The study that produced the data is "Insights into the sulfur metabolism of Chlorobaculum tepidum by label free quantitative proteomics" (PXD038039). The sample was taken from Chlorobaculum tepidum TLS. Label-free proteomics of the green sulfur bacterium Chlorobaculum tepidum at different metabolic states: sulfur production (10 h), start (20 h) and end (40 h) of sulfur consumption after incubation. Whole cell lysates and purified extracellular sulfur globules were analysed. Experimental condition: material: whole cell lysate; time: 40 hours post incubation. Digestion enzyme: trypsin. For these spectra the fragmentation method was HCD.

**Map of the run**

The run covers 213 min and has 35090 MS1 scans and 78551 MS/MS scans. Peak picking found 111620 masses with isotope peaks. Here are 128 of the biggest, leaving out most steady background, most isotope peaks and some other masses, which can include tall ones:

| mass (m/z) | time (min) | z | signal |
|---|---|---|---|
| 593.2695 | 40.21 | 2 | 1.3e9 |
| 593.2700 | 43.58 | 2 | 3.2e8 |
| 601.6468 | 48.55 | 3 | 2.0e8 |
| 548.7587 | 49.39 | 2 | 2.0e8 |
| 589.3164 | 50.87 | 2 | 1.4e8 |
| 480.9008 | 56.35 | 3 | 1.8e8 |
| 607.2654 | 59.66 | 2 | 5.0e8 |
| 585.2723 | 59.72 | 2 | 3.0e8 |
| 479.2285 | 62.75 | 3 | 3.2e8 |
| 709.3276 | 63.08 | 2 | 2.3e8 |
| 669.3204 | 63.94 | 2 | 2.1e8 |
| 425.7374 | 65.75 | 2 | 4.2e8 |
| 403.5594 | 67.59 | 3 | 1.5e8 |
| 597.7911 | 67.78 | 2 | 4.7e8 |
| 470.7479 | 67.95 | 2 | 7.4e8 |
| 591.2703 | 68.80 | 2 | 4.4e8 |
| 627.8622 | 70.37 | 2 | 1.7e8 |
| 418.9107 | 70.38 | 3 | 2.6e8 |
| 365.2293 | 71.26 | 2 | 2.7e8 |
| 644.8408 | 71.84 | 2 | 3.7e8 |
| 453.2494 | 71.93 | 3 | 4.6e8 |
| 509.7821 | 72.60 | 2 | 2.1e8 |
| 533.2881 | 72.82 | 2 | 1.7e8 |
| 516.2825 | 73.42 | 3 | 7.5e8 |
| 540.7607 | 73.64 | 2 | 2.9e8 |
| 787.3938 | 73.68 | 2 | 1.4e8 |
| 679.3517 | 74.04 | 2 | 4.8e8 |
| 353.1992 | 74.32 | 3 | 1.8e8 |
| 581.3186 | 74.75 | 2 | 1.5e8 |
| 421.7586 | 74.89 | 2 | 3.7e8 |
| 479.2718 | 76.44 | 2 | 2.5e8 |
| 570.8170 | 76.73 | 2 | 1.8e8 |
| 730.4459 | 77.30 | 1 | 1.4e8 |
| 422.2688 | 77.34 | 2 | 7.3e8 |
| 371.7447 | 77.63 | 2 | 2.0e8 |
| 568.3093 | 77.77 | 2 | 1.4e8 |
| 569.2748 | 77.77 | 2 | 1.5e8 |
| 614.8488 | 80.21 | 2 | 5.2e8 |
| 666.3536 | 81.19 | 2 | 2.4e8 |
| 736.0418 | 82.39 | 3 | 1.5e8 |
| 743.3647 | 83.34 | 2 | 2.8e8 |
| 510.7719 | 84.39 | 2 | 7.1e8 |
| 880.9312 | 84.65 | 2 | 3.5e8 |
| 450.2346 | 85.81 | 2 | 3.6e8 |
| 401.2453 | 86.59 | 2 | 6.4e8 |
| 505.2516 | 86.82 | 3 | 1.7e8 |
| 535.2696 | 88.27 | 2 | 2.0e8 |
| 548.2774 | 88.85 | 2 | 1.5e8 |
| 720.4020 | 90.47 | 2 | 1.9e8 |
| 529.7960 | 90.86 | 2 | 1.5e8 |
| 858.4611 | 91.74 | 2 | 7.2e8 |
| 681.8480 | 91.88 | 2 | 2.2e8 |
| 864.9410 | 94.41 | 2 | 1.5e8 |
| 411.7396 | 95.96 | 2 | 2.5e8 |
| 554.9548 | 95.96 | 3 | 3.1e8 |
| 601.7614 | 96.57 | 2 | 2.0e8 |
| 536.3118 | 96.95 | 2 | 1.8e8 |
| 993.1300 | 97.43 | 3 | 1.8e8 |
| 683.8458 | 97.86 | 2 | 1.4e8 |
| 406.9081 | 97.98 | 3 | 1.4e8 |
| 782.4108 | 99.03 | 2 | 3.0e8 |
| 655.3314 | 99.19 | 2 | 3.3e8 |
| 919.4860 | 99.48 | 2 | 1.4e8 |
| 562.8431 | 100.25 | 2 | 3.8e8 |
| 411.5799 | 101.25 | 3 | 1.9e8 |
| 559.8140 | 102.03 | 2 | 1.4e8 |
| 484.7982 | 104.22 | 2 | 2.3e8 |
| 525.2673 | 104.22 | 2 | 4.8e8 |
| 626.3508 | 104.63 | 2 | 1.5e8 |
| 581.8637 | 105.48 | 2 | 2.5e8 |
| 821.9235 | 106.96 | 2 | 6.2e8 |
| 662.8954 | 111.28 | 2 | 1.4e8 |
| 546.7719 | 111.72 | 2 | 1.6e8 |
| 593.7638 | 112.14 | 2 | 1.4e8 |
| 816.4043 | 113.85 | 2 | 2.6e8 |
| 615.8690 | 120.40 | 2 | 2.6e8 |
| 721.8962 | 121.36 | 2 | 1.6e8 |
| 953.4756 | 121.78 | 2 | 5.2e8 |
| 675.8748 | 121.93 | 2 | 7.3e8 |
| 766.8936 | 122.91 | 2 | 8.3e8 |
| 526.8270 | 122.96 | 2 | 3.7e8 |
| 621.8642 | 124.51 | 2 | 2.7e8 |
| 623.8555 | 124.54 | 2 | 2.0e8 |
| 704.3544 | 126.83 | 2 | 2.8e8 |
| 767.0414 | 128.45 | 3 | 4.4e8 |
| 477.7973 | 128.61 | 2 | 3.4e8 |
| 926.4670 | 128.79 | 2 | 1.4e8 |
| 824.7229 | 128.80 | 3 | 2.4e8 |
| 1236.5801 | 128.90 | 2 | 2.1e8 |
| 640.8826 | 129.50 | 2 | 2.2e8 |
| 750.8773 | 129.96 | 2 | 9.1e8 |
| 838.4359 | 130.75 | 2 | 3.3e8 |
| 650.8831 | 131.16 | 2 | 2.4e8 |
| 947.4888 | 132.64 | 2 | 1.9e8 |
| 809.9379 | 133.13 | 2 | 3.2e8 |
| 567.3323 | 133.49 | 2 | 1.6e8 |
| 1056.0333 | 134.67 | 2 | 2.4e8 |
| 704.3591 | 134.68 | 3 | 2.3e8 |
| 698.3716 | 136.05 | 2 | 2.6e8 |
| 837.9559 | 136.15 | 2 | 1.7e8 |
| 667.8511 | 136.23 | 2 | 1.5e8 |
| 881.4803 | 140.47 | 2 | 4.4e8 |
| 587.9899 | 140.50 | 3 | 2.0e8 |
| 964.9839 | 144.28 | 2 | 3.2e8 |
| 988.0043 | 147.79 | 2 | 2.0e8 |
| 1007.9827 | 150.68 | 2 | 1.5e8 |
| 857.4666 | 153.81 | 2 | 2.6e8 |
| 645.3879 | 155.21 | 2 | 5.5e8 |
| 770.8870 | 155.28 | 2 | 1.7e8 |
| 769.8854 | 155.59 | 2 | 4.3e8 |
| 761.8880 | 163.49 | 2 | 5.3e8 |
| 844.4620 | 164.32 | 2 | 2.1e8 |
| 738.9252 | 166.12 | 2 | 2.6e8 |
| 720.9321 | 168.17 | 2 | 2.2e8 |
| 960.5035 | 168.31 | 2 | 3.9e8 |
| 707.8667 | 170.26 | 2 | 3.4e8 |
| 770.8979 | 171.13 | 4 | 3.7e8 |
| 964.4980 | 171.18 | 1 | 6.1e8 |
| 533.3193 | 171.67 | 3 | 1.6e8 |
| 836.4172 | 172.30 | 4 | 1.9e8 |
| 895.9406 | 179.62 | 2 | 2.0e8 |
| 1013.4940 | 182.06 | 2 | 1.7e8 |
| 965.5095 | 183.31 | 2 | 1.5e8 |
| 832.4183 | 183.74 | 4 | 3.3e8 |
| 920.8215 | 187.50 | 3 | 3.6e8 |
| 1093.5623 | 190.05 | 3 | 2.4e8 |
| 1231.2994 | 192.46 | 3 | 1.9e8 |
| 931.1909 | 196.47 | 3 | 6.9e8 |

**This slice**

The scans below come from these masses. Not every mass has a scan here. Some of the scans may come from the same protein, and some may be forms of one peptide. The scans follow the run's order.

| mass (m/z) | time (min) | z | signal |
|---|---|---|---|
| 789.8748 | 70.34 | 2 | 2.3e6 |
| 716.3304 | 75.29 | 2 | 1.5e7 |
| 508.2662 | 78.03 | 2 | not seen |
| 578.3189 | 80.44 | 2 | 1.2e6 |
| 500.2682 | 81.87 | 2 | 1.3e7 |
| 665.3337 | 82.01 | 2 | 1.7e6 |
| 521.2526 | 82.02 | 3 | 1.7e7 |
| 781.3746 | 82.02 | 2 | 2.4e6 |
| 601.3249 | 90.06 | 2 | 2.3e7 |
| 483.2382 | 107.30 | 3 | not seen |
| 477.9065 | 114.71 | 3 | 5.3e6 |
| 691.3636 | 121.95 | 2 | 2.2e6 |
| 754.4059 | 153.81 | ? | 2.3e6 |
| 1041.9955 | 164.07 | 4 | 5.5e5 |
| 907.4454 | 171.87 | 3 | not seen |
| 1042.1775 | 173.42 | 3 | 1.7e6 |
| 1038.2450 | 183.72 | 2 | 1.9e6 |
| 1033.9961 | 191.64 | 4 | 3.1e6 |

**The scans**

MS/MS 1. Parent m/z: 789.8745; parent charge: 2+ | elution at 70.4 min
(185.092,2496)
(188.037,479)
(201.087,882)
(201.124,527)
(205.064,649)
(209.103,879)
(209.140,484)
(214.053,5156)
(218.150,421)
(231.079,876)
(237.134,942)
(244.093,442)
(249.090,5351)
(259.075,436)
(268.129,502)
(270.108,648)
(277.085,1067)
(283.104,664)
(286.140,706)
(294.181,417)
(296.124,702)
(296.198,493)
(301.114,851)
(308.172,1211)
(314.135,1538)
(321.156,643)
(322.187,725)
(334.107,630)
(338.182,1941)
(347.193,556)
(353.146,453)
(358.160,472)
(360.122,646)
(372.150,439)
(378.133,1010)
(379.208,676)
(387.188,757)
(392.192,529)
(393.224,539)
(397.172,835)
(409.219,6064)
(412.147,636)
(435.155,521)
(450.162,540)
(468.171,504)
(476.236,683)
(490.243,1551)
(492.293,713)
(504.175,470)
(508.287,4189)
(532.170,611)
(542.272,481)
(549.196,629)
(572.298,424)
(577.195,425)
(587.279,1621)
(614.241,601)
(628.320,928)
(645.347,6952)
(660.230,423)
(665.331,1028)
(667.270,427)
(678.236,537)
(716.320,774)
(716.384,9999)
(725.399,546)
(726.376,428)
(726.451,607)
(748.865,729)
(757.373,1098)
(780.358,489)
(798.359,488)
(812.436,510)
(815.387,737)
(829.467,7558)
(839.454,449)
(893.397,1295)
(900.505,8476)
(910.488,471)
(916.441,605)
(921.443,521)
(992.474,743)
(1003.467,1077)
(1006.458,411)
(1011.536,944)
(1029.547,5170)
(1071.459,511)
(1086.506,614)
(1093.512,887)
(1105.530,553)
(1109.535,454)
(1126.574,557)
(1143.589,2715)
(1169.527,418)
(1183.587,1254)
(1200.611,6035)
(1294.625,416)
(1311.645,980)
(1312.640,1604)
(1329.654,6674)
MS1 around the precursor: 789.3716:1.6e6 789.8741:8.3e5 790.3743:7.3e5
Interpreted peaks:
m/z 716.38: y6
m/z 900.51: y8
m/z 829.47: y7
m/z 645.35: y5
m/z 1329.65: y12
m/z 409.22: y3
m/z 1200.61: y11
m/z 249.09: b2
m/z 1029.55: y9
m/z 508.29: y4
m/z 1143.59: y10
m/z 185.09: b2-CH4SO
m/z 338.18: y2
m/z 1312.64: y12-H2O isotope
m/z 314.14: b3-CH4SO
m/z 1183.59: y11-NH3
m/z 308.17: int. AHV
m/z 757.37: prec-CH4SO^2+
m/z 277.09: int. M(ox)E
m/z 665.33: y12^2+
m/z 378.13: b3
m/z 1311.65: y12-H2O
m/z 1011.54: y9-H2O
m/z 237.13: int. HV
m/z 628.32: y5-NH3
m/z 201.09: int. EA
m/z 209.10: int. AH
m/z 231.08: b2-H2O
m/z 301.11: int. EGN
m/z 322.19: int. LAH
m/z 379.21: int. AHVA
m/z 283.10: int. EGN-H2O
m/z 360.12: b3-H2O
m/z 321.16: y2-NH3
m/z 334.11: int. M(ox)EG
m/z 549.20: b5
m/z 532.17: b5-NH3
m/z 614.24: b6-CH4SO
m/z 1126.57: y10-NH3
m/z 1105.53: b11-CH4SO
m/z 393.22: int. ALAH
m/z 678.24: b6
m/z 392.19: y3-NH3
m/z 435.16: b4
m/z 812.44: y7-NH3
m/z 798.36: b8-CH4SO
m/z 209.14: int. HV-CO
m/z 244.09: int. NE
m/z 372.15: int. GNEA
m/z 259.08: int. M(ox)E-H2O
m/z 572.30: y10^2+
m/z 660.23: b6-H2O
m/z 1169.53: b11
m/z 1006.46: b10-CH4SO
Best match: TM(ox)EGNEALAHVAYR isolated at M+1, 99%
From: Pyruvate flavodoxin/ferrodoxin oxidoreductase (nifJ, Q8KC02)

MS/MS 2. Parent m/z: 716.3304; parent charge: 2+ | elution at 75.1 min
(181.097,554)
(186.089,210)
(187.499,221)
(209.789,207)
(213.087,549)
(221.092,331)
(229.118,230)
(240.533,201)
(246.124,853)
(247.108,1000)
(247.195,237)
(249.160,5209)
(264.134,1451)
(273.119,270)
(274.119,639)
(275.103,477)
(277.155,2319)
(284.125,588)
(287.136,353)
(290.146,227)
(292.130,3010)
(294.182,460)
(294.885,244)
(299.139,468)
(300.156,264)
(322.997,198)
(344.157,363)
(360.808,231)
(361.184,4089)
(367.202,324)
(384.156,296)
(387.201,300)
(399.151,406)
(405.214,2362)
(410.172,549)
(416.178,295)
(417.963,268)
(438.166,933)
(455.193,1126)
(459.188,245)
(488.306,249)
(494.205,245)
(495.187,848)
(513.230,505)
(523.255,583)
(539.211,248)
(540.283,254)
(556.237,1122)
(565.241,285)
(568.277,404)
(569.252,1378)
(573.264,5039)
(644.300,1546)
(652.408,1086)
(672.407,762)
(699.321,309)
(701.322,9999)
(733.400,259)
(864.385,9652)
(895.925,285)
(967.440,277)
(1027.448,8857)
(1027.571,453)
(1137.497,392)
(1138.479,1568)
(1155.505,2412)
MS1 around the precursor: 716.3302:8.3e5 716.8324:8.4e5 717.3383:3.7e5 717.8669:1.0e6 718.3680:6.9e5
Interpreted peaks:
m/z 701.32: y7
m/z 864.39: y8
m/z 1027.45: y9
m/z 249.16: a2
m/z 573.26: y5
m/z 361.18: y3
m/z 292.13: int. YQ
m/z 1155.51: y10
m/z 405.21: b3
m/z 277.16: b2
m/z 1138.48: y10-NH3
m/z 644.30: y6
m/z 264.13: int. YQ-CO
m/z 569.25: y10-H2O^2+
m/z 455.19: int. YQY
m/z 556.24: y5-NH3
m/z 284.13: int. APD
m/z 213.09: int. PD
m/z 399.15: int. PDAD
m/z 568.28: b4
m/z 1137.50: y10-H2O
m/z 344.16: y3-NH3
m/z 221.09: int. YG
m/z 387.20: b3-H2O
m/z 384.16: int. YYG
m/z 273.12: y2-NH3
m/z 540.28: a4
m/z 459.19: y4-NH3
m/z 290.15: y2
Best match: LYQYYGAPDADR, 99%
From: Pyruvate flavodoxin/ferrodoxin oxidoreductase (nifJ, Q8KC02)

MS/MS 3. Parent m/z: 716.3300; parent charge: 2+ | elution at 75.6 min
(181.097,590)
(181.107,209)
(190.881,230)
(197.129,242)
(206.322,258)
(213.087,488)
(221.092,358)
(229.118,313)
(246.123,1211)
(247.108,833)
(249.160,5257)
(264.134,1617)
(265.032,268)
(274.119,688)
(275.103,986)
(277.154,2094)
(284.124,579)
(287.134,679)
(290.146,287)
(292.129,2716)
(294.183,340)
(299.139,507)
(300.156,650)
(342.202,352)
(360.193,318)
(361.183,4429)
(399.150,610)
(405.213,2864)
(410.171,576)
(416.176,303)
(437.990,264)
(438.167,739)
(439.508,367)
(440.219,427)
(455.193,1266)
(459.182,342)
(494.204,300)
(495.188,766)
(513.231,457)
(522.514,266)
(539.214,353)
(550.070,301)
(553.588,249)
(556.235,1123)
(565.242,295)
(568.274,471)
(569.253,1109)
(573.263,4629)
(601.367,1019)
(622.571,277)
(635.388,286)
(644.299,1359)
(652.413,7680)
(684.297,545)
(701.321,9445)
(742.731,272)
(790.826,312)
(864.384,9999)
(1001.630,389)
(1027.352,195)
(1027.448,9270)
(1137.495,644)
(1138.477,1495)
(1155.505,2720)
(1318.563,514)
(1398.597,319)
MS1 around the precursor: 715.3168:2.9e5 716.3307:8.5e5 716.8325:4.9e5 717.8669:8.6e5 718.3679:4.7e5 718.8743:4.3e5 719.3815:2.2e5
The same precursor as scan 2. The peaks in common include that scan's y2, y3, y5, y6, y7, y8, y9 and y10.
Interpreted peaks:
m/z 864.38: y8
m/z 701.32: y7
m/z 1027.45: y9
m/z 249.16: a2
m/z 573.26: y5
m/z 361.18: y3
m/z 405.21: b3
m/z 1155.51: y10
m/z 292.13: int. YQ
m/z 277.15: b2
m/z 264.13: int. YQ-CO
m/z 1138.48: y10-NH3
m/z 644.30: y6
m/z 455.19: int. YQY
m/z 556.24: y5-NH3
m/z 569.25: y10-H2O^2+
m/z 1137.50: y10-H2O
m/z 399.15: int. PDAD
m/z 284.12: int. APD
m/z 684.30: y7-NH3
m/z 1318.56: y11
m/z 213.09: int. PD
m/z 568.27: b4
m/z 221.09: int. YG
m/z 459.18: y4-NH3
m/z 290.15: y2
Best match: LYQYYGAPDADR, 99%
From: Pyruvate flavodoxin/ferrodoxin oxidoreductase (nifJ, Q8KC02)

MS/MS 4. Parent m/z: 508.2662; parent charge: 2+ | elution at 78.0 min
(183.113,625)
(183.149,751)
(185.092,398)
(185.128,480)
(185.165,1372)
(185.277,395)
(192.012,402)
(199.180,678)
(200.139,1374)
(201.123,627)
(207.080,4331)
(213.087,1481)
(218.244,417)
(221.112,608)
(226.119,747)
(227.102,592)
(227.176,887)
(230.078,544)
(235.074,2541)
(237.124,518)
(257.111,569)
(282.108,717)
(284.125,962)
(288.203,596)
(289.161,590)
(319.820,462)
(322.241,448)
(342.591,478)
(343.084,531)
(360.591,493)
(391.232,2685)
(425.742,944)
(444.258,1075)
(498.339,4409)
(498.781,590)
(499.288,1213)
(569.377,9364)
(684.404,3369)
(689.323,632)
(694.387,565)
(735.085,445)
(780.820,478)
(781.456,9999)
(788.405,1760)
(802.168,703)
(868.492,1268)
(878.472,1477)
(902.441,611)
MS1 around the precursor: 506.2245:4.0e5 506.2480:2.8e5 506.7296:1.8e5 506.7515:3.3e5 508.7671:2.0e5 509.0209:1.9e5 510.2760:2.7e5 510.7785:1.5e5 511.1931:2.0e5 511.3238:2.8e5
Interpreted peaks:
m/z 781.46: y7
m/z 569.38: y5
m/z 498.34: y4
m/z 207.08: a2
m/z 684.40: y6
m/z 391.23: y7^2+
m/z 235.07: b2
m/z 213.09: int. PD
m/z 868.49: y8
m/z 284.13: int. PDA
m/z 425.74: y8-H2O^2+
m/z 227.18: int. II
m/z 199.18: int. II-CO
m/z 288.20: y2
m/z 185.09: int. SP
Best match: M(ox)SPDAPIIR, 99%
From: Pyruvate flavodoxin/ferrodoxin oxidoreductase (nifJ, Q8KC02)

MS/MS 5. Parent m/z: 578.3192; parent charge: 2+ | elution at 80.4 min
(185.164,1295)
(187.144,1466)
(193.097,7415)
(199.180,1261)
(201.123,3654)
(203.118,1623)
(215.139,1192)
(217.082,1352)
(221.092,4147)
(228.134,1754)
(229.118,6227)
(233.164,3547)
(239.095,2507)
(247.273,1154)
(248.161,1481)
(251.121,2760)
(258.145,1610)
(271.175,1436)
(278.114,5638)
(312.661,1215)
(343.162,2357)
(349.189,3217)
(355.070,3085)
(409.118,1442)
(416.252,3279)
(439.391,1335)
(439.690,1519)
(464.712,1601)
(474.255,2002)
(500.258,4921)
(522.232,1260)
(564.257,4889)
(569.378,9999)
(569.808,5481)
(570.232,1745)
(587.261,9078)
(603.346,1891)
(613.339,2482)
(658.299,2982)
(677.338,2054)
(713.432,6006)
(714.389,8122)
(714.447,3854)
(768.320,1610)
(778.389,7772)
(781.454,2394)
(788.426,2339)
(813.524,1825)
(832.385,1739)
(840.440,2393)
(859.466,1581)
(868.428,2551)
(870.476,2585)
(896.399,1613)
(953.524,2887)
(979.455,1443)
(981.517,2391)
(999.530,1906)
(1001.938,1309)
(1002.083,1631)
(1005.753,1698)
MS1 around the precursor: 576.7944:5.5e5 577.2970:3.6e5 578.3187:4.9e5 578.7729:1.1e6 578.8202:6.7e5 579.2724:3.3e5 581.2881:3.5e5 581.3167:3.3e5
Interpreted peaks:
m/z 569.38: y5
m/z 587.26: b5
m/z 569.81: prec-NH3^2+
m/z 658.30: b6
m/z 953.52: a9
m/z 868.43: b8
m/z 781.45: y7
m/z 840.44: a8
m/z 981.52: b9
m/z 999.53: y9
m/z 570.23: b5-NH3
m/z 271.18: y2-NH3
Best match: RMSPDAPIIR, 99%
From: Pyruvate flavodoxin/ferrodoxin oxidoreductase (nifJ, Q8KC02)

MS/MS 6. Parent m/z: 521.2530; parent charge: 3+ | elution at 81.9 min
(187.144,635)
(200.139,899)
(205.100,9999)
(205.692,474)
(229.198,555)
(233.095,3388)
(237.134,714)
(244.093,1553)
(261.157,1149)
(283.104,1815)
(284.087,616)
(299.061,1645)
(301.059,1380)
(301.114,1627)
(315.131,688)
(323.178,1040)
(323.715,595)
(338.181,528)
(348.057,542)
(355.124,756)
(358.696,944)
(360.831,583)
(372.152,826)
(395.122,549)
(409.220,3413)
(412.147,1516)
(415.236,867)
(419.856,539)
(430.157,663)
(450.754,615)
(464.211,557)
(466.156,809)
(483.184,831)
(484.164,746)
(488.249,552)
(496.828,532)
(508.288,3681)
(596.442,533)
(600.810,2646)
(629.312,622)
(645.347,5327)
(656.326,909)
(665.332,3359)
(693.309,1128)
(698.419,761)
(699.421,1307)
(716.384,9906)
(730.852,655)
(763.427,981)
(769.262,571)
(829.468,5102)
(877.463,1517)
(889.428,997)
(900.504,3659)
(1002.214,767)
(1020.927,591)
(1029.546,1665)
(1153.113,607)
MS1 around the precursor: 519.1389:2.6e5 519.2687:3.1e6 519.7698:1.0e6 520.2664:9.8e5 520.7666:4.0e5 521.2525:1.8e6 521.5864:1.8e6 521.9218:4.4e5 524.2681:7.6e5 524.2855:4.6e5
Interpreted peaks:
m/z 205.10: a2
m/z 716.38: y6
m/z 645.35: y5
m/z 829.47: y7
m/z 508.29: y4
m/z 900.50: y8
m/z 409.22: y3
m/z 233.10: b2
m/z 665.33: y12^2+
m/z 600.81: y11^2+
m/z 283.10: int. EGN-H2O
m/z 1029.55: y9
m/z 301.11: int. EGN
m/z 244.09: int. NE
m/z 323.18: y5^2+
m/z 358.70: y6^2+
m/z 656.33: y12-H2O^2+
m/z 415.24: y7^2+
m/z 372.15: int. GNEA
m/z 237.13: int. HV
m/z 315.13: int. NEA
m/z 430.16: int. EGNE
m/z 730.85: y13^2+
m/z 450.75: y8^2+
m/z 338.18: y2
Best match: TMEGNEALAHVAYR, 99%
From: Pyruvate flavodoxin/ferrodoxin oxidoreductase (nifJ, Q8KC02)

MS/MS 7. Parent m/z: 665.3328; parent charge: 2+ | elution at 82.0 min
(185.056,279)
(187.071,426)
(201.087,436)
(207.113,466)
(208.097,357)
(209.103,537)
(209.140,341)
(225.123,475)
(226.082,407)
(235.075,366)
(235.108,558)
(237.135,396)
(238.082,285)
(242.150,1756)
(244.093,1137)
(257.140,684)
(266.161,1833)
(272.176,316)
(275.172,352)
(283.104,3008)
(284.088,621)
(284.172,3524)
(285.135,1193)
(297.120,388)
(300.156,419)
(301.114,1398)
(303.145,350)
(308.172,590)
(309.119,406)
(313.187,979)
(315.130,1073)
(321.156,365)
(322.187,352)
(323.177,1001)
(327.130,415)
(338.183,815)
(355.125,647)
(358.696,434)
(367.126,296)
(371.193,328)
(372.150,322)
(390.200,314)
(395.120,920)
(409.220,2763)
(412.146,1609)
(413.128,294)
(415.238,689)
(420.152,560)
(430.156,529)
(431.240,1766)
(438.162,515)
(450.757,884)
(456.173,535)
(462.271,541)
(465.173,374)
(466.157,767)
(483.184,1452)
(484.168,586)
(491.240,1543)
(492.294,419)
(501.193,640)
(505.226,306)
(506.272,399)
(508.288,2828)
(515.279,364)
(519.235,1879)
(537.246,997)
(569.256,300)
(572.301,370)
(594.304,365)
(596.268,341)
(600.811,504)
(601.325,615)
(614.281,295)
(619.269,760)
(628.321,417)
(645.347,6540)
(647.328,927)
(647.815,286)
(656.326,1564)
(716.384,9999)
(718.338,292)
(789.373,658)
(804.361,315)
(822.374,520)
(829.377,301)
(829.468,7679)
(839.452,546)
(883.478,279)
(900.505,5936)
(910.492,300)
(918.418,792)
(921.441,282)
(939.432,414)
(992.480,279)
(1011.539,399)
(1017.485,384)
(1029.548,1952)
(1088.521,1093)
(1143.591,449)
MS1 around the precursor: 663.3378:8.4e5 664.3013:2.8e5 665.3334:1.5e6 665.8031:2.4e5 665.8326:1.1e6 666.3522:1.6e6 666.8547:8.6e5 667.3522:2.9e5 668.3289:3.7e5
Against scan 6, the neutral mass is about 232.09 Da lighter. The two peak together, so the shorter may have broken off the longer in the ion source. Recurring here: that scan's y6, y6^2+, y7, y7^2+, y8, y8^2+, y9 and y11^2+.
Interpreted peaks:
m/z 716.38: y6
m/z 829.47: y7
m/z 645.35: y5
m/z 900.51: y8
m/z 283.10: b3-H2O
m/z 508.29: y4
m/z 409.22: y3
m/z 1029.55: y9
m/z 412.15: b4-H2O
m/z 656.33: prec-H2O^2+
m/z 483.18: b5-H2O
m/z 301.11: b3
m/z 244.09: int. NE
m/z 315.13: int. NEA
m/z 450.76: y8^2+
m/z 338.18: y2
m/z 415.24: y7^2+
m/z 501.19: b5
m/z 284.09: b3-NH3
m/z 308.17: int. AHV
m/z 484.17: b5-NH3
m/z 235.11: int. AY
m/z 209.10: int. AH
m/z 430.16: b4
m/z 822.37: b8
m/z 600.81: y11^2+
m/z 207.11: int. AY-CO
m/z 1143.59: y10
m/z 201.09: int. EA
m/z 358.70: y6^2+
m/z 187.07: b2
m/z 628.32: y5-NH3
m/z 226.08: int. NE-H2O
m/z 506.27: y9-H2O^2+
m/z 1011.54: y9-H2O
m/z 237.14: int. HV
m/z 297.12: int. NEA-H2O
m/z 572.30: y10^2+
m/z 321.16: y2-NH3
m/z 515.28: y9^2+
m/z 322.19: int. LAH
m/z 209.14: int. HV-CO
m/z 596.27: b6-H2O
m/z 372.15: int. GNEA
m/z 804.36: b8-H2O
m/z 614.28: b6
m/z 413.13: b4-NH3
m/z 921.44: b9
m/z 883.48: y8-NH3
m/z 992.48: b10
Best match: EGNEALAHVAYR, 99%
From: Pyruvate flavodoxin/ferrodoxin oxidoreductase (nifJ, Q8KC02)

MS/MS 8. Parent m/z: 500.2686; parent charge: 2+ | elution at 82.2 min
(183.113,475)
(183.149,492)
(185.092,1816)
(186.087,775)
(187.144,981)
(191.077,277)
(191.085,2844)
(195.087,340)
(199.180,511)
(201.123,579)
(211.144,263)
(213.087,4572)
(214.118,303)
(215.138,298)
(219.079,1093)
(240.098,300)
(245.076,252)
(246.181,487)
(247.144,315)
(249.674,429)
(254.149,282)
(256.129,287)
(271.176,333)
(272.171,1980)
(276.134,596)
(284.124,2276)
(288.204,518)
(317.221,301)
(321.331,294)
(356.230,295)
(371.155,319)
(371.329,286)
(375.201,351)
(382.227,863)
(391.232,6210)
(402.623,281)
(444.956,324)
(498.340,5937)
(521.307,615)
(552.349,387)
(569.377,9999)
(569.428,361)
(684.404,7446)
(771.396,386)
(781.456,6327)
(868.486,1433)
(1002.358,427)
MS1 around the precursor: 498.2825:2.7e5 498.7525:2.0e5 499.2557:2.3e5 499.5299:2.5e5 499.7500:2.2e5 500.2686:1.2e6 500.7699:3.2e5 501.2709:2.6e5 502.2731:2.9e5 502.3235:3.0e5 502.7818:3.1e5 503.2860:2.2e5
Compared with scan 4, this peptide measures about 16.00 Da lighter. Shared peaks include that scan's y2, y4, y5, y6, y7, y7^2+ and y8. Shifted by that mass: that scan's b2 to 219.08.
Interpreted peaks:
m/z 569.38: y5
m/z 684.40: y6
m/z 781.46: y7
m/z 391.23: y7^2+
m/z 498.34: y4
m/z 213.09: int. PD
m/z 191.09: a2
m/z 284.12: int. PDA
m/z 185.09: int. SP
m/z 868.49: y8
m/z 219.08: b2
m/z 382.23: y7-H2O^2+
m/z 288.20: y2
m/z 183.15: int. PI-CO
m/z 249.67: y4^2+
m/z 552.35: y5-NH3
m/z 271.18: y2-NH3
m/z 371.16: int. SPDA
m/z 211.14: int. PI
Best match: MSPDAPIIR, 99%
From: Pyruvate flavodoxin/ferrodoxin oxidoreductase (nifJ, Q8KC02)

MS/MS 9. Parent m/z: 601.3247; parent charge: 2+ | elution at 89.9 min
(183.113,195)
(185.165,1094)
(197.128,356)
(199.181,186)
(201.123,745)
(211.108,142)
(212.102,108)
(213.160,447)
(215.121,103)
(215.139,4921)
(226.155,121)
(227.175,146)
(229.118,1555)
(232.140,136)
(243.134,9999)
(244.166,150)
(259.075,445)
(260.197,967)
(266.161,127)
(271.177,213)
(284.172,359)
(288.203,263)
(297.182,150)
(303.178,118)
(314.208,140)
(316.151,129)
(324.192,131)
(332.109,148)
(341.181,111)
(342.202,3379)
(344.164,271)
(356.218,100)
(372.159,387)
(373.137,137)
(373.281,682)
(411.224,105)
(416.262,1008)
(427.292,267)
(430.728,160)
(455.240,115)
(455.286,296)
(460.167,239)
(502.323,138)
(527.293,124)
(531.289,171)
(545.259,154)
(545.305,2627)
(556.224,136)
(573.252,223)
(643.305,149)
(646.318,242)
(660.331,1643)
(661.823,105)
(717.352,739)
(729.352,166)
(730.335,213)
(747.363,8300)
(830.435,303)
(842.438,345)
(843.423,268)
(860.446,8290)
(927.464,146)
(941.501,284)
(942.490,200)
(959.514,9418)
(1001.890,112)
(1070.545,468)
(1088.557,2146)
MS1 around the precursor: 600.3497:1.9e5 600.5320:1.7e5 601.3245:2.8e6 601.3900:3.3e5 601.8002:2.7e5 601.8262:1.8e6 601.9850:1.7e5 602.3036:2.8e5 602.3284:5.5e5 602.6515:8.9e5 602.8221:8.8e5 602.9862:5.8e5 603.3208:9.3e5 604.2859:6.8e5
Interpreted peaks:
m/z 243.13: b2
m/z 959.51: y8
m/z 747.36: y6
m/z 860.45: y7
m/z 215.14: a2
m/z 342.20: b3
m/z 545.31: y4
m/z 1088.56: y9
m/z 660.33: y5
m/z 229.12: int. EV
m/z 185.17: int. VL-CO
m/z 416.26: y3
m/z 201.12: int. LS
m/z 1070.55: y9-H2O
m/z 213.16: int. VL
m/z 842.44: y7-H2O
m/z 455.29: b4
m/z 941.50: y8-H2O
m/z 843.42: y7-NH3
m/z 427.29: a4
m/z 288.20: y2
m/z 460.17: int. SDEQ
m/z 271.18: y2-NH3
m/z 730.34: y6-NH3
m/z 942.49: y8-NH3
m/z 183.11: int. LS-H2O
m/z 729.35: y6-H2O
m/z 430.73: y7^2+
m/z 643.31: y5-NH3
m/z 332.11: int. SDE
m/z 211.11: int. EV-H2O
m/z 314.21: a3
m/z 373.14: int. DEQ
m/z 324.19: b3-H2O
m/z 316.15: int. LSD
m/z 527.29: y4-H2O
Best match: IEVLSDEQIR, 99%
From: Pyruvate flavodoxin/ferrodoxin oxidoreductase (nifJ, Q8KC02)

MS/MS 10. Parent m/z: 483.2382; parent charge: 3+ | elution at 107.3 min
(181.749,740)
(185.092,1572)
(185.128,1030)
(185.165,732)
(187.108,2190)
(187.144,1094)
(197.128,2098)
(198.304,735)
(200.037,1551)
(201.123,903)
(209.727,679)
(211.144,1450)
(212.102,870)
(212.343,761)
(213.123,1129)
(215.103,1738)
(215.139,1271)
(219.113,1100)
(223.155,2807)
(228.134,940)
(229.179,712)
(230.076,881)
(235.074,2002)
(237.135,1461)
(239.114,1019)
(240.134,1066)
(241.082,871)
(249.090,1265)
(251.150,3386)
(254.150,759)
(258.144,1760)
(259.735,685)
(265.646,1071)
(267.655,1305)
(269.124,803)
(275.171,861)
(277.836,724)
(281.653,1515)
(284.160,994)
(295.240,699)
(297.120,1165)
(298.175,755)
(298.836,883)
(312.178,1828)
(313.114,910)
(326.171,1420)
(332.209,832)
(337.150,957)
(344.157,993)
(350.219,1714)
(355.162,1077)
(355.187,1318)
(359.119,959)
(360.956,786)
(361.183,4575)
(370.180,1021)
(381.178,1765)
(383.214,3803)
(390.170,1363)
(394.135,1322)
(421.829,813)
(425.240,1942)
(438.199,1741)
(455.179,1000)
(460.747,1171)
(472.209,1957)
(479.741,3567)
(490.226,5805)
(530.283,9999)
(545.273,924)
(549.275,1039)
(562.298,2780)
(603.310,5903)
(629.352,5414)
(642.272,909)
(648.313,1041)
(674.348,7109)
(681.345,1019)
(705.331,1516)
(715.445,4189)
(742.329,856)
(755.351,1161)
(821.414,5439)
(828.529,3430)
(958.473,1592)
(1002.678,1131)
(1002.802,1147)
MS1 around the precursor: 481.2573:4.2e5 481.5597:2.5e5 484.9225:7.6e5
Interpreted peaks:
m/z 674.35: y6
m/z 603.31: y5
m/z 490.23: y4
m/z 821.41: y7
m/z 361.18: y3
m/z 479.74: y8^2+
m/z 562.30: b5-CH4SO
m/z 425.24: b4-CH4SO
m/z 350.22: int. LVH
m/z 958.47: y8
m/z 326.17: b3-CH4SO
m/z 390.17: b3
m/z 249.09: a2
m/z 755.35: b6-H2O
m/z 344.16: y3-NH3
Best match: M(ox)ELVHFAIEGER isolated at M+1, 90%
From: Homoserine kinase (thrB, Q8KAW7)

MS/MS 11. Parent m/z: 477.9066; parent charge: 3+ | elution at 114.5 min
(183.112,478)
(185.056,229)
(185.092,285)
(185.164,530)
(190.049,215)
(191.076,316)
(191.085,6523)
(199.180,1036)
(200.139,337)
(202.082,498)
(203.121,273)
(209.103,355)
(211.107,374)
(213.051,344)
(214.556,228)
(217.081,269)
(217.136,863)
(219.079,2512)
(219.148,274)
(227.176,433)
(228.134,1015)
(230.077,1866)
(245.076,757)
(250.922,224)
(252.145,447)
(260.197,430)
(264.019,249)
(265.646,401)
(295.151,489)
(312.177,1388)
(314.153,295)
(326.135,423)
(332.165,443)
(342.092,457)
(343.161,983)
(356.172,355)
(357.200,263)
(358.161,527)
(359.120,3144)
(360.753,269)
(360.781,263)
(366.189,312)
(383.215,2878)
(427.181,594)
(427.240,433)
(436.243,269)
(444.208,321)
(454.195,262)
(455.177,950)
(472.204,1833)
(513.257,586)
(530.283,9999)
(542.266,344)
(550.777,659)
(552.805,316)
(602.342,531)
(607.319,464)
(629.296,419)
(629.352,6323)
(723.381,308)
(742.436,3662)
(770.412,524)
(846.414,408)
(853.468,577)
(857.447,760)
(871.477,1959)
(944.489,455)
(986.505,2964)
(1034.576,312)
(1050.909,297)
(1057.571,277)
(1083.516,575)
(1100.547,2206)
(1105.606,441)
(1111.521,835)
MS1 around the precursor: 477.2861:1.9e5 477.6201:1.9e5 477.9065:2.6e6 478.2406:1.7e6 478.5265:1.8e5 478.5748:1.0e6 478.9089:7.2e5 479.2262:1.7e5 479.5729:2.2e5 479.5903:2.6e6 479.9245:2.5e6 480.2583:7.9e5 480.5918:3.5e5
Interpreted peaks:
m/z 530.28: y4
m/z 191.09: a2
m/z 629.35: y5
m/z 742.44: y6
m/z 359.12: int. NDE
m/z 986.51: y8
m/z 383.22: y3
m/z 219.08: b2
m/z 1100.55: y9
m/z 871.48: y7
m/z 230.08: int. ND
m/z 472.20: int. INDE
m/z 312.18: y2
m/z 228.13: int. IN
m/z 343.16: int. IND
m/z 245.08: int. DE
m/z 550.78: y9^2+
m/z 513.26: y4-NH3
m/z 853.47: y7-H2O
m/z 1083.52: y9-NH3
m/z 358.16: int. DEL
m/z 202.08: int. ND-CO
m/z 295.15: y2-NH3
m/z 607.32: y10^2+
m/z 332.17: b3
m/z 427.24: y7-H2O^2+
m/z 629.30: b11^2+
m/z 265.65: y4^2+
m/z 209.10: int. AH
m/z 356.17: int. FAH
m/z 542.27: y9-NH3^2+
m/z 200.14: int. IN-CO
m/z 366.19: y3-NH3
m/z 314.15: b3-H2O
m/z 436.24: y7^2+
m/z 217.08: int. DE-CO
Best match: SMINDELVFAHR, 99%
From: Pyruvate flavodoxin/ferrodoxin oxidoreductase (nifJ, Q8KC02)

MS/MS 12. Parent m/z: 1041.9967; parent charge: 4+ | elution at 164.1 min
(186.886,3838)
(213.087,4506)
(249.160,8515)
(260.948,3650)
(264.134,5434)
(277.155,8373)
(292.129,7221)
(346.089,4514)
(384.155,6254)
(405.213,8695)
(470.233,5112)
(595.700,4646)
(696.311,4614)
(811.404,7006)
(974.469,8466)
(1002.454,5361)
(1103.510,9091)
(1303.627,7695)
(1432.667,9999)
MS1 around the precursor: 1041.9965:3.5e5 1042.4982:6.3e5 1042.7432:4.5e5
Interpreted peaks:
m/z 1432.67: y12
m/z 1103.51: y9
m/z 405.21: b3
m/z 249.16: a2
m/z 974.47: y8
m/z 277.16: b2
m/z 1303.63: y11
m/z 292.13: int. YQ
m/z 811.40: y7
m/z 384.16: int. YYG
m/z 264.13: int. YQ-CO
m/z 470.23: y4
m/z 213.09: int. PD
Best match: LYQYYGAPDADRIIIM(ox)M(ox)GSGAETALETVEYLNNHGEK, 60%
From: Pyruvate flavodoxin/ferrodoxin oxidoreductase (nifJ, Q8KC02), if the peptide is right

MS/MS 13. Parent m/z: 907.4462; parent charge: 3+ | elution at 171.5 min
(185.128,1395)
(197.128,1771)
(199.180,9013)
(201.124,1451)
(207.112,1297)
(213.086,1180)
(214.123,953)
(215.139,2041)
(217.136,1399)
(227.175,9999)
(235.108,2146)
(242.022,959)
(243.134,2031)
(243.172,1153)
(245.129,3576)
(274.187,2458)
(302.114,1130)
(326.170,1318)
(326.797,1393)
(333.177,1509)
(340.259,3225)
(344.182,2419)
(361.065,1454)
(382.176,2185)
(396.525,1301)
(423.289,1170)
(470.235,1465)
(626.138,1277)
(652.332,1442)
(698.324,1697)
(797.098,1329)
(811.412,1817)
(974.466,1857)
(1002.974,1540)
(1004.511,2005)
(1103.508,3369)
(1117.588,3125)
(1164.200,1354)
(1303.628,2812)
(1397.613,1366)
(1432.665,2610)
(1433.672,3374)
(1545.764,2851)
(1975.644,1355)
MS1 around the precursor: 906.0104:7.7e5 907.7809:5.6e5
Interpreted peaks:
m/z 227.18: b2
m/z 199.18: a2
m/z 245.13: int. IM
m/z 1433.67: y12 isotope
m/z 1103.51: y9
m/z 340.26: b3
m/z 1545.76: y13
m/z 1303.63: y11
m/z 1432.67: y12
m/z 344.18: int. LET
m/z 215.14: int. LE-CO
m/z 243.13: int. LE
m/z 974.47: y8
m/z 811.41: y7
m/z 698.32: y6
m/z 333.18: y3
m/z 470.24: y4
m/z 201.12: int. TV
m/z 217.14: int. IM-CO
m/z 185.13: int. AL
m/z 326.17: int. LET-H2O
Best match: IIIMMGSGAETALETVEYLNNHGEK, 90%
From: Pyruvate flavodoxin/ferrodoxin oxidoreductase (nifJ, Q8KC02)

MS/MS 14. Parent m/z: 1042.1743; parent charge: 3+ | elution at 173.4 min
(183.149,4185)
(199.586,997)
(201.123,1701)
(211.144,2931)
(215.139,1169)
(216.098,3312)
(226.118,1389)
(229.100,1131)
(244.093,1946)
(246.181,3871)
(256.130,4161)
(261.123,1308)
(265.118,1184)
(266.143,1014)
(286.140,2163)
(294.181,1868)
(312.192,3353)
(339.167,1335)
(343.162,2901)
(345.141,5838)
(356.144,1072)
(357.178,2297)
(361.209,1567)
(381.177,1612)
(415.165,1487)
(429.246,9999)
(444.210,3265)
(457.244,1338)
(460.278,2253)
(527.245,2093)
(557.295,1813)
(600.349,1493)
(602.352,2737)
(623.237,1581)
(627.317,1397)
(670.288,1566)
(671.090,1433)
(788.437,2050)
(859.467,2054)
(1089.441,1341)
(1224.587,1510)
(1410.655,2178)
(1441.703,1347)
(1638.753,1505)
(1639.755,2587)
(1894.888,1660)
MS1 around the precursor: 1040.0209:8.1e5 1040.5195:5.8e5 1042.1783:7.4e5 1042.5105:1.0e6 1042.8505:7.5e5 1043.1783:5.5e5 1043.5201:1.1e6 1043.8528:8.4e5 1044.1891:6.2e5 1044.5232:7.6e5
Interpreted peaks:
m/z 345.14: b3
m/z 256.13: int. PAS
m/z 246.18: y2
m/z 312.19: int. PIT
m/z 216.10: b2
m/z 444.21: b4
m/z 343.16: int. NEV
m/z 602.35: y6
m/z 1639.76: y15 isotope
m/z 357.18: int. TPAS
m/z 460.28: y4
m/z 1410.66: y13
m/z 286.14: int. AVD
m/z 859.47: y8
m/z 788.44: y7
m/z 294.18: int. PIT-H2O
m/z 557.30: b5
m/z 361.21: y3
m/z 1224.59: y11
m/z 1638.75: y15
m/z 415.17: int. PMGE
Best match: TNEVISIYPITPASPMGEYSDAWAAVDVK, 90%
From: Pyruvate flavodoxin/ferrodoxin oxidoreductase (nifJ, Q8KC02)

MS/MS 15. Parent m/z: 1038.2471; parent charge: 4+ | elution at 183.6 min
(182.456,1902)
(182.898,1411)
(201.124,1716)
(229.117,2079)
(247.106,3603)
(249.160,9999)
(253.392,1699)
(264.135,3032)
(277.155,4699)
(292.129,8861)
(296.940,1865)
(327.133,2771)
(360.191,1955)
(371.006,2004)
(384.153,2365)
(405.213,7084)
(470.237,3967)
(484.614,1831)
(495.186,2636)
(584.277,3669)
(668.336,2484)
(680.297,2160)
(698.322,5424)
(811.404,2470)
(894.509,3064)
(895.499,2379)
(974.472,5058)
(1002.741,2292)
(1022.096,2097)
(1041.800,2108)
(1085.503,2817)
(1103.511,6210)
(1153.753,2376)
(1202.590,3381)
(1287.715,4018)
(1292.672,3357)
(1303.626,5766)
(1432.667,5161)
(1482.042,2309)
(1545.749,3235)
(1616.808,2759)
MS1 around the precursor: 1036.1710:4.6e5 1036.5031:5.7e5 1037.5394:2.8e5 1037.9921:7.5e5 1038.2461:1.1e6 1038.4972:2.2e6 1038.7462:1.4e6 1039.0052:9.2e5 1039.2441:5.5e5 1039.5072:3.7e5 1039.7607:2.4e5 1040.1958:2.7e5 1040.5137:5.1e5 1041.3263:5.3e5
Interpreted peaks:
m/z 249.16: a2
m/z 292.13: int. YQ
m/z 405.21: b3
m/z 1103.51: y9
m/z 1303.63: y11
m/z 698.32: y6
m/z 1432.67: y12
m/z 974.47: y8
m/z 277.16: b2
m/z 470.24: y4
m/z 584.28: y5
m/z 1202.59: y10
m/z 1545.75: y13
m/z 264.14: int. YQ-CO
m/z 1085.50: y9-H2O
m/z 327.13: int. YY
m/z 1616.81: y14
m/z 668.34: int. PDADRI
m/z 811.40: y7
m/z 384.15: int. YYG
m/z 229.12: int. VE
m/z 201.12: int. TV
Best match: LYQYYGAPDADRIIIM(ox)MGSGAETALETVEYLNNHGEK isolated at M+1, 45%; LYQYYGAPDADRIIIMM(ox)GSGAETALETVEYLNNHGEK isolated at M+1, 45%
Too few site-determining ions to place the modification firmly.
From: Pyruvate flavodoxin/ferrodoxin oxidoreductase (nifJ, Q8KC02)

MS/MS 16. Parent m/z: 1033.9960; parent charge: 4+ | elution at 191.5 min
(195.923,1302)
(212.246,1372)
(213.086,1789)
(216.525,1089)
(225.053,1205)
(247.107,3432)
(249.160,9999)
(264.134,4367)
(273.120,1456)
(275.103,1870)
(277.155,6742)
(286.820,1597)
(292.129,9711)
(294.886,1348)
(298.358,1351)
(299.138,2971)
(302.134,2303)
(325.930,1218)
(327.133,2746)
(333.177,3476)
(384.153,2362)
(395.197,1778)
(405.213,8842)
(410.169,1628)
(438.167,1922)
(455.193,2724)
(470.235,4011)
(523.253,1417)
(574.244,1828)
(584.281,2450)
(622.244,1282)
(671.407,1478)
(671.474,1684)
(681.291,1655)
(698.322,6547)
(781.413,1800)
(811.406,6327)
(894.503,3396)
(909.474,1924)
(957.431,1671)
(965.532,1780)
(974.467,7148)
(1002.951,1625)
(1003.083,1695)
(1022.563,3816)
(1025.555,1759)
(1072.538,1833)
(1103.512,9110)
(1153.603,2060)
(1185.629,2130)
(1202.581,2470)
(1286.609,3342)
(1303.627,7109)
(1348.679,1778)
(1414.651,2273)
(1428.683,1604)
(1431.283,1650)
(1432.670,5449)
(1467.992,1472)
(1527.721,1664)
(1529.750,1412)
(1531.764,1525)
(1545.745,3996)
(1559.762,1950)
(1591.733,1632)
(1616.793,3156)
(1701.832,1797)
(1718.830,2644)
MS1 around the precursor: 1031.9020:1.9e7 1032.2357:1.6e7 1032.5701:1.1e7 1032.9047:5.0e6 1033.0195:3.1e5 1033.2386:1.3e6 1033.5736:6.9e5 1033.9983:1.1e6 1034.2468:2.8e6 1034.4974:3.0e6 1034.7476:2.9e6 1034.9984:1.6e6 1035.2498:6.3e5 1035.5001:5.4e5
Against scan 13, the neutral mass is about 1412.64 Da heavier. The peaks in common include scan 13's y4, y6, y7, y8, y9, y11, y12 and y13.
Interpreted peaks:
m/z 249.16: a2
m/z 292.13: int. YQ
m/z 1103.51: y9
m/z 405.21: b3
m/z 974.47: y8
m/z 1303.63: y11
m/z 277.16: b2
m/z 698.32: y6
m/z 811.41: y7
m/z 1432.67: y12
m/z 264.13: int. YQ-CO
m/z 470.24: y4
m/z 1545.75: y13
m/z 333.18: y3
m/z 1286.61: b35^3+
m/z 1616.79: y14
m/z 299.14: int. YY-CO
m/z 327.13: int. YY
m/z 455.19: int. YQY
m/z 1202.58: y10
m/z 584.28: y5
m/z 384.15: int. YYG
m/z 302.13: int. AET
m/z 1414.65: y12-H2O
m/z 1701.83: y32^2+
m/z 213.09: int. PD
m/z 681.29: y6-NH3
m/z 1531.76: y28^2+
m/z 273.12: int. GSGA
Best match: LYQYYGAPDADRIIIMMGSGAETALETVEYLNNHGEK, 90%
From: Pyruvate flavodoxin/ferrodoxin oxidoreductase (nifJ, Q8KC02)

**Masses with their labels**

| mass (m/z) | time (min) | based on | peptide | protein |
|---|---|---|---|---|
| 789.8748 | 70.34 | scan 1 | TM(ox)EGNEALAHVAYR isolated at M+1 | nifJ |
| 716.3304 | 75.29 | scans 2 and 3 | LYQYYGAPDADR | nifJ |
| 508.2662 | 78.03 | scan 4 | M(ox)SPDAPIIR | nifJ |
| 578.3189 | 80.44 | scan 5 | RMSPDAPIIR | nifJ |
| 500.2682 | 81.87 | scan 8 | MSPDAPIIR | nifJ |
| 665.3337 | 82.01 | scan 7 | EGNEALAHVAYR | nifJ |
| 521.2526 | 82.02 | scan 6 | TMEGNEALAHVAYR | nifJ |
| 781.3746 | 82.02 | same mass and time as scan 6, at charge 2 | TMEGNEALAHVAYR | nifJ |
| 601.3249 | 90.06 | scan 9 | IEVLSDEQIR | nifJ |
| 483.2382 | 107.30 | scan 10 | M(ox)ELVHFAIEGER isolated at M+1 | thrB |
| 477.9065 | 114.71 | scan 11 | SMINDELVFAHR | nifJ |
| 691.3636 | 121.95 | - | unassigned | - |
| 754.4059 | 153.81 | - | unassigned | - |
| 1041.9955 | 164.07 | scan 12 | LYQYYGAPDADRIIIM(ox)M(ox)GSGAETALETVEYLNNHGEK (uncertain) | nifJ, if the peptide is right |
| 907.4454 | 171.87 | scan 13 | IIIMMGSGAETALETVEYLNNHGEK | nifJ |
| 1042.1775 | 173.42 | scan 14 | TNEVISIYPITPASPMGEYSDAWAAVDVK | nifJ |
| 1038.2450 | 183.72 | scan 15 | LYQYYGAPDADRIIIM(ox)MGSGAETALETVEYLNNHGEK isolated at M+1 (site uncertain) | nifJ |
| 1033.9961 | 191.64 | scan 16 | LYQYYGAPDADRIIIMMGSGAETALETVEYLNNHGEK | nifJ |

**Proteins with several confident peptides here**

- Scans 1, 2, 3, 4, 5, 6, 7, 8, 9, 11, 13, 14, 15 and 16: 10 peptides of Pyruvate flavodoxin/ferrodoxin oxidoreductase (nifJ, Q8KC02). These scans cover residues 7-49, 183-204, 207-216 and 260-296 of its 1185 residues. Scan 12 may belong here too.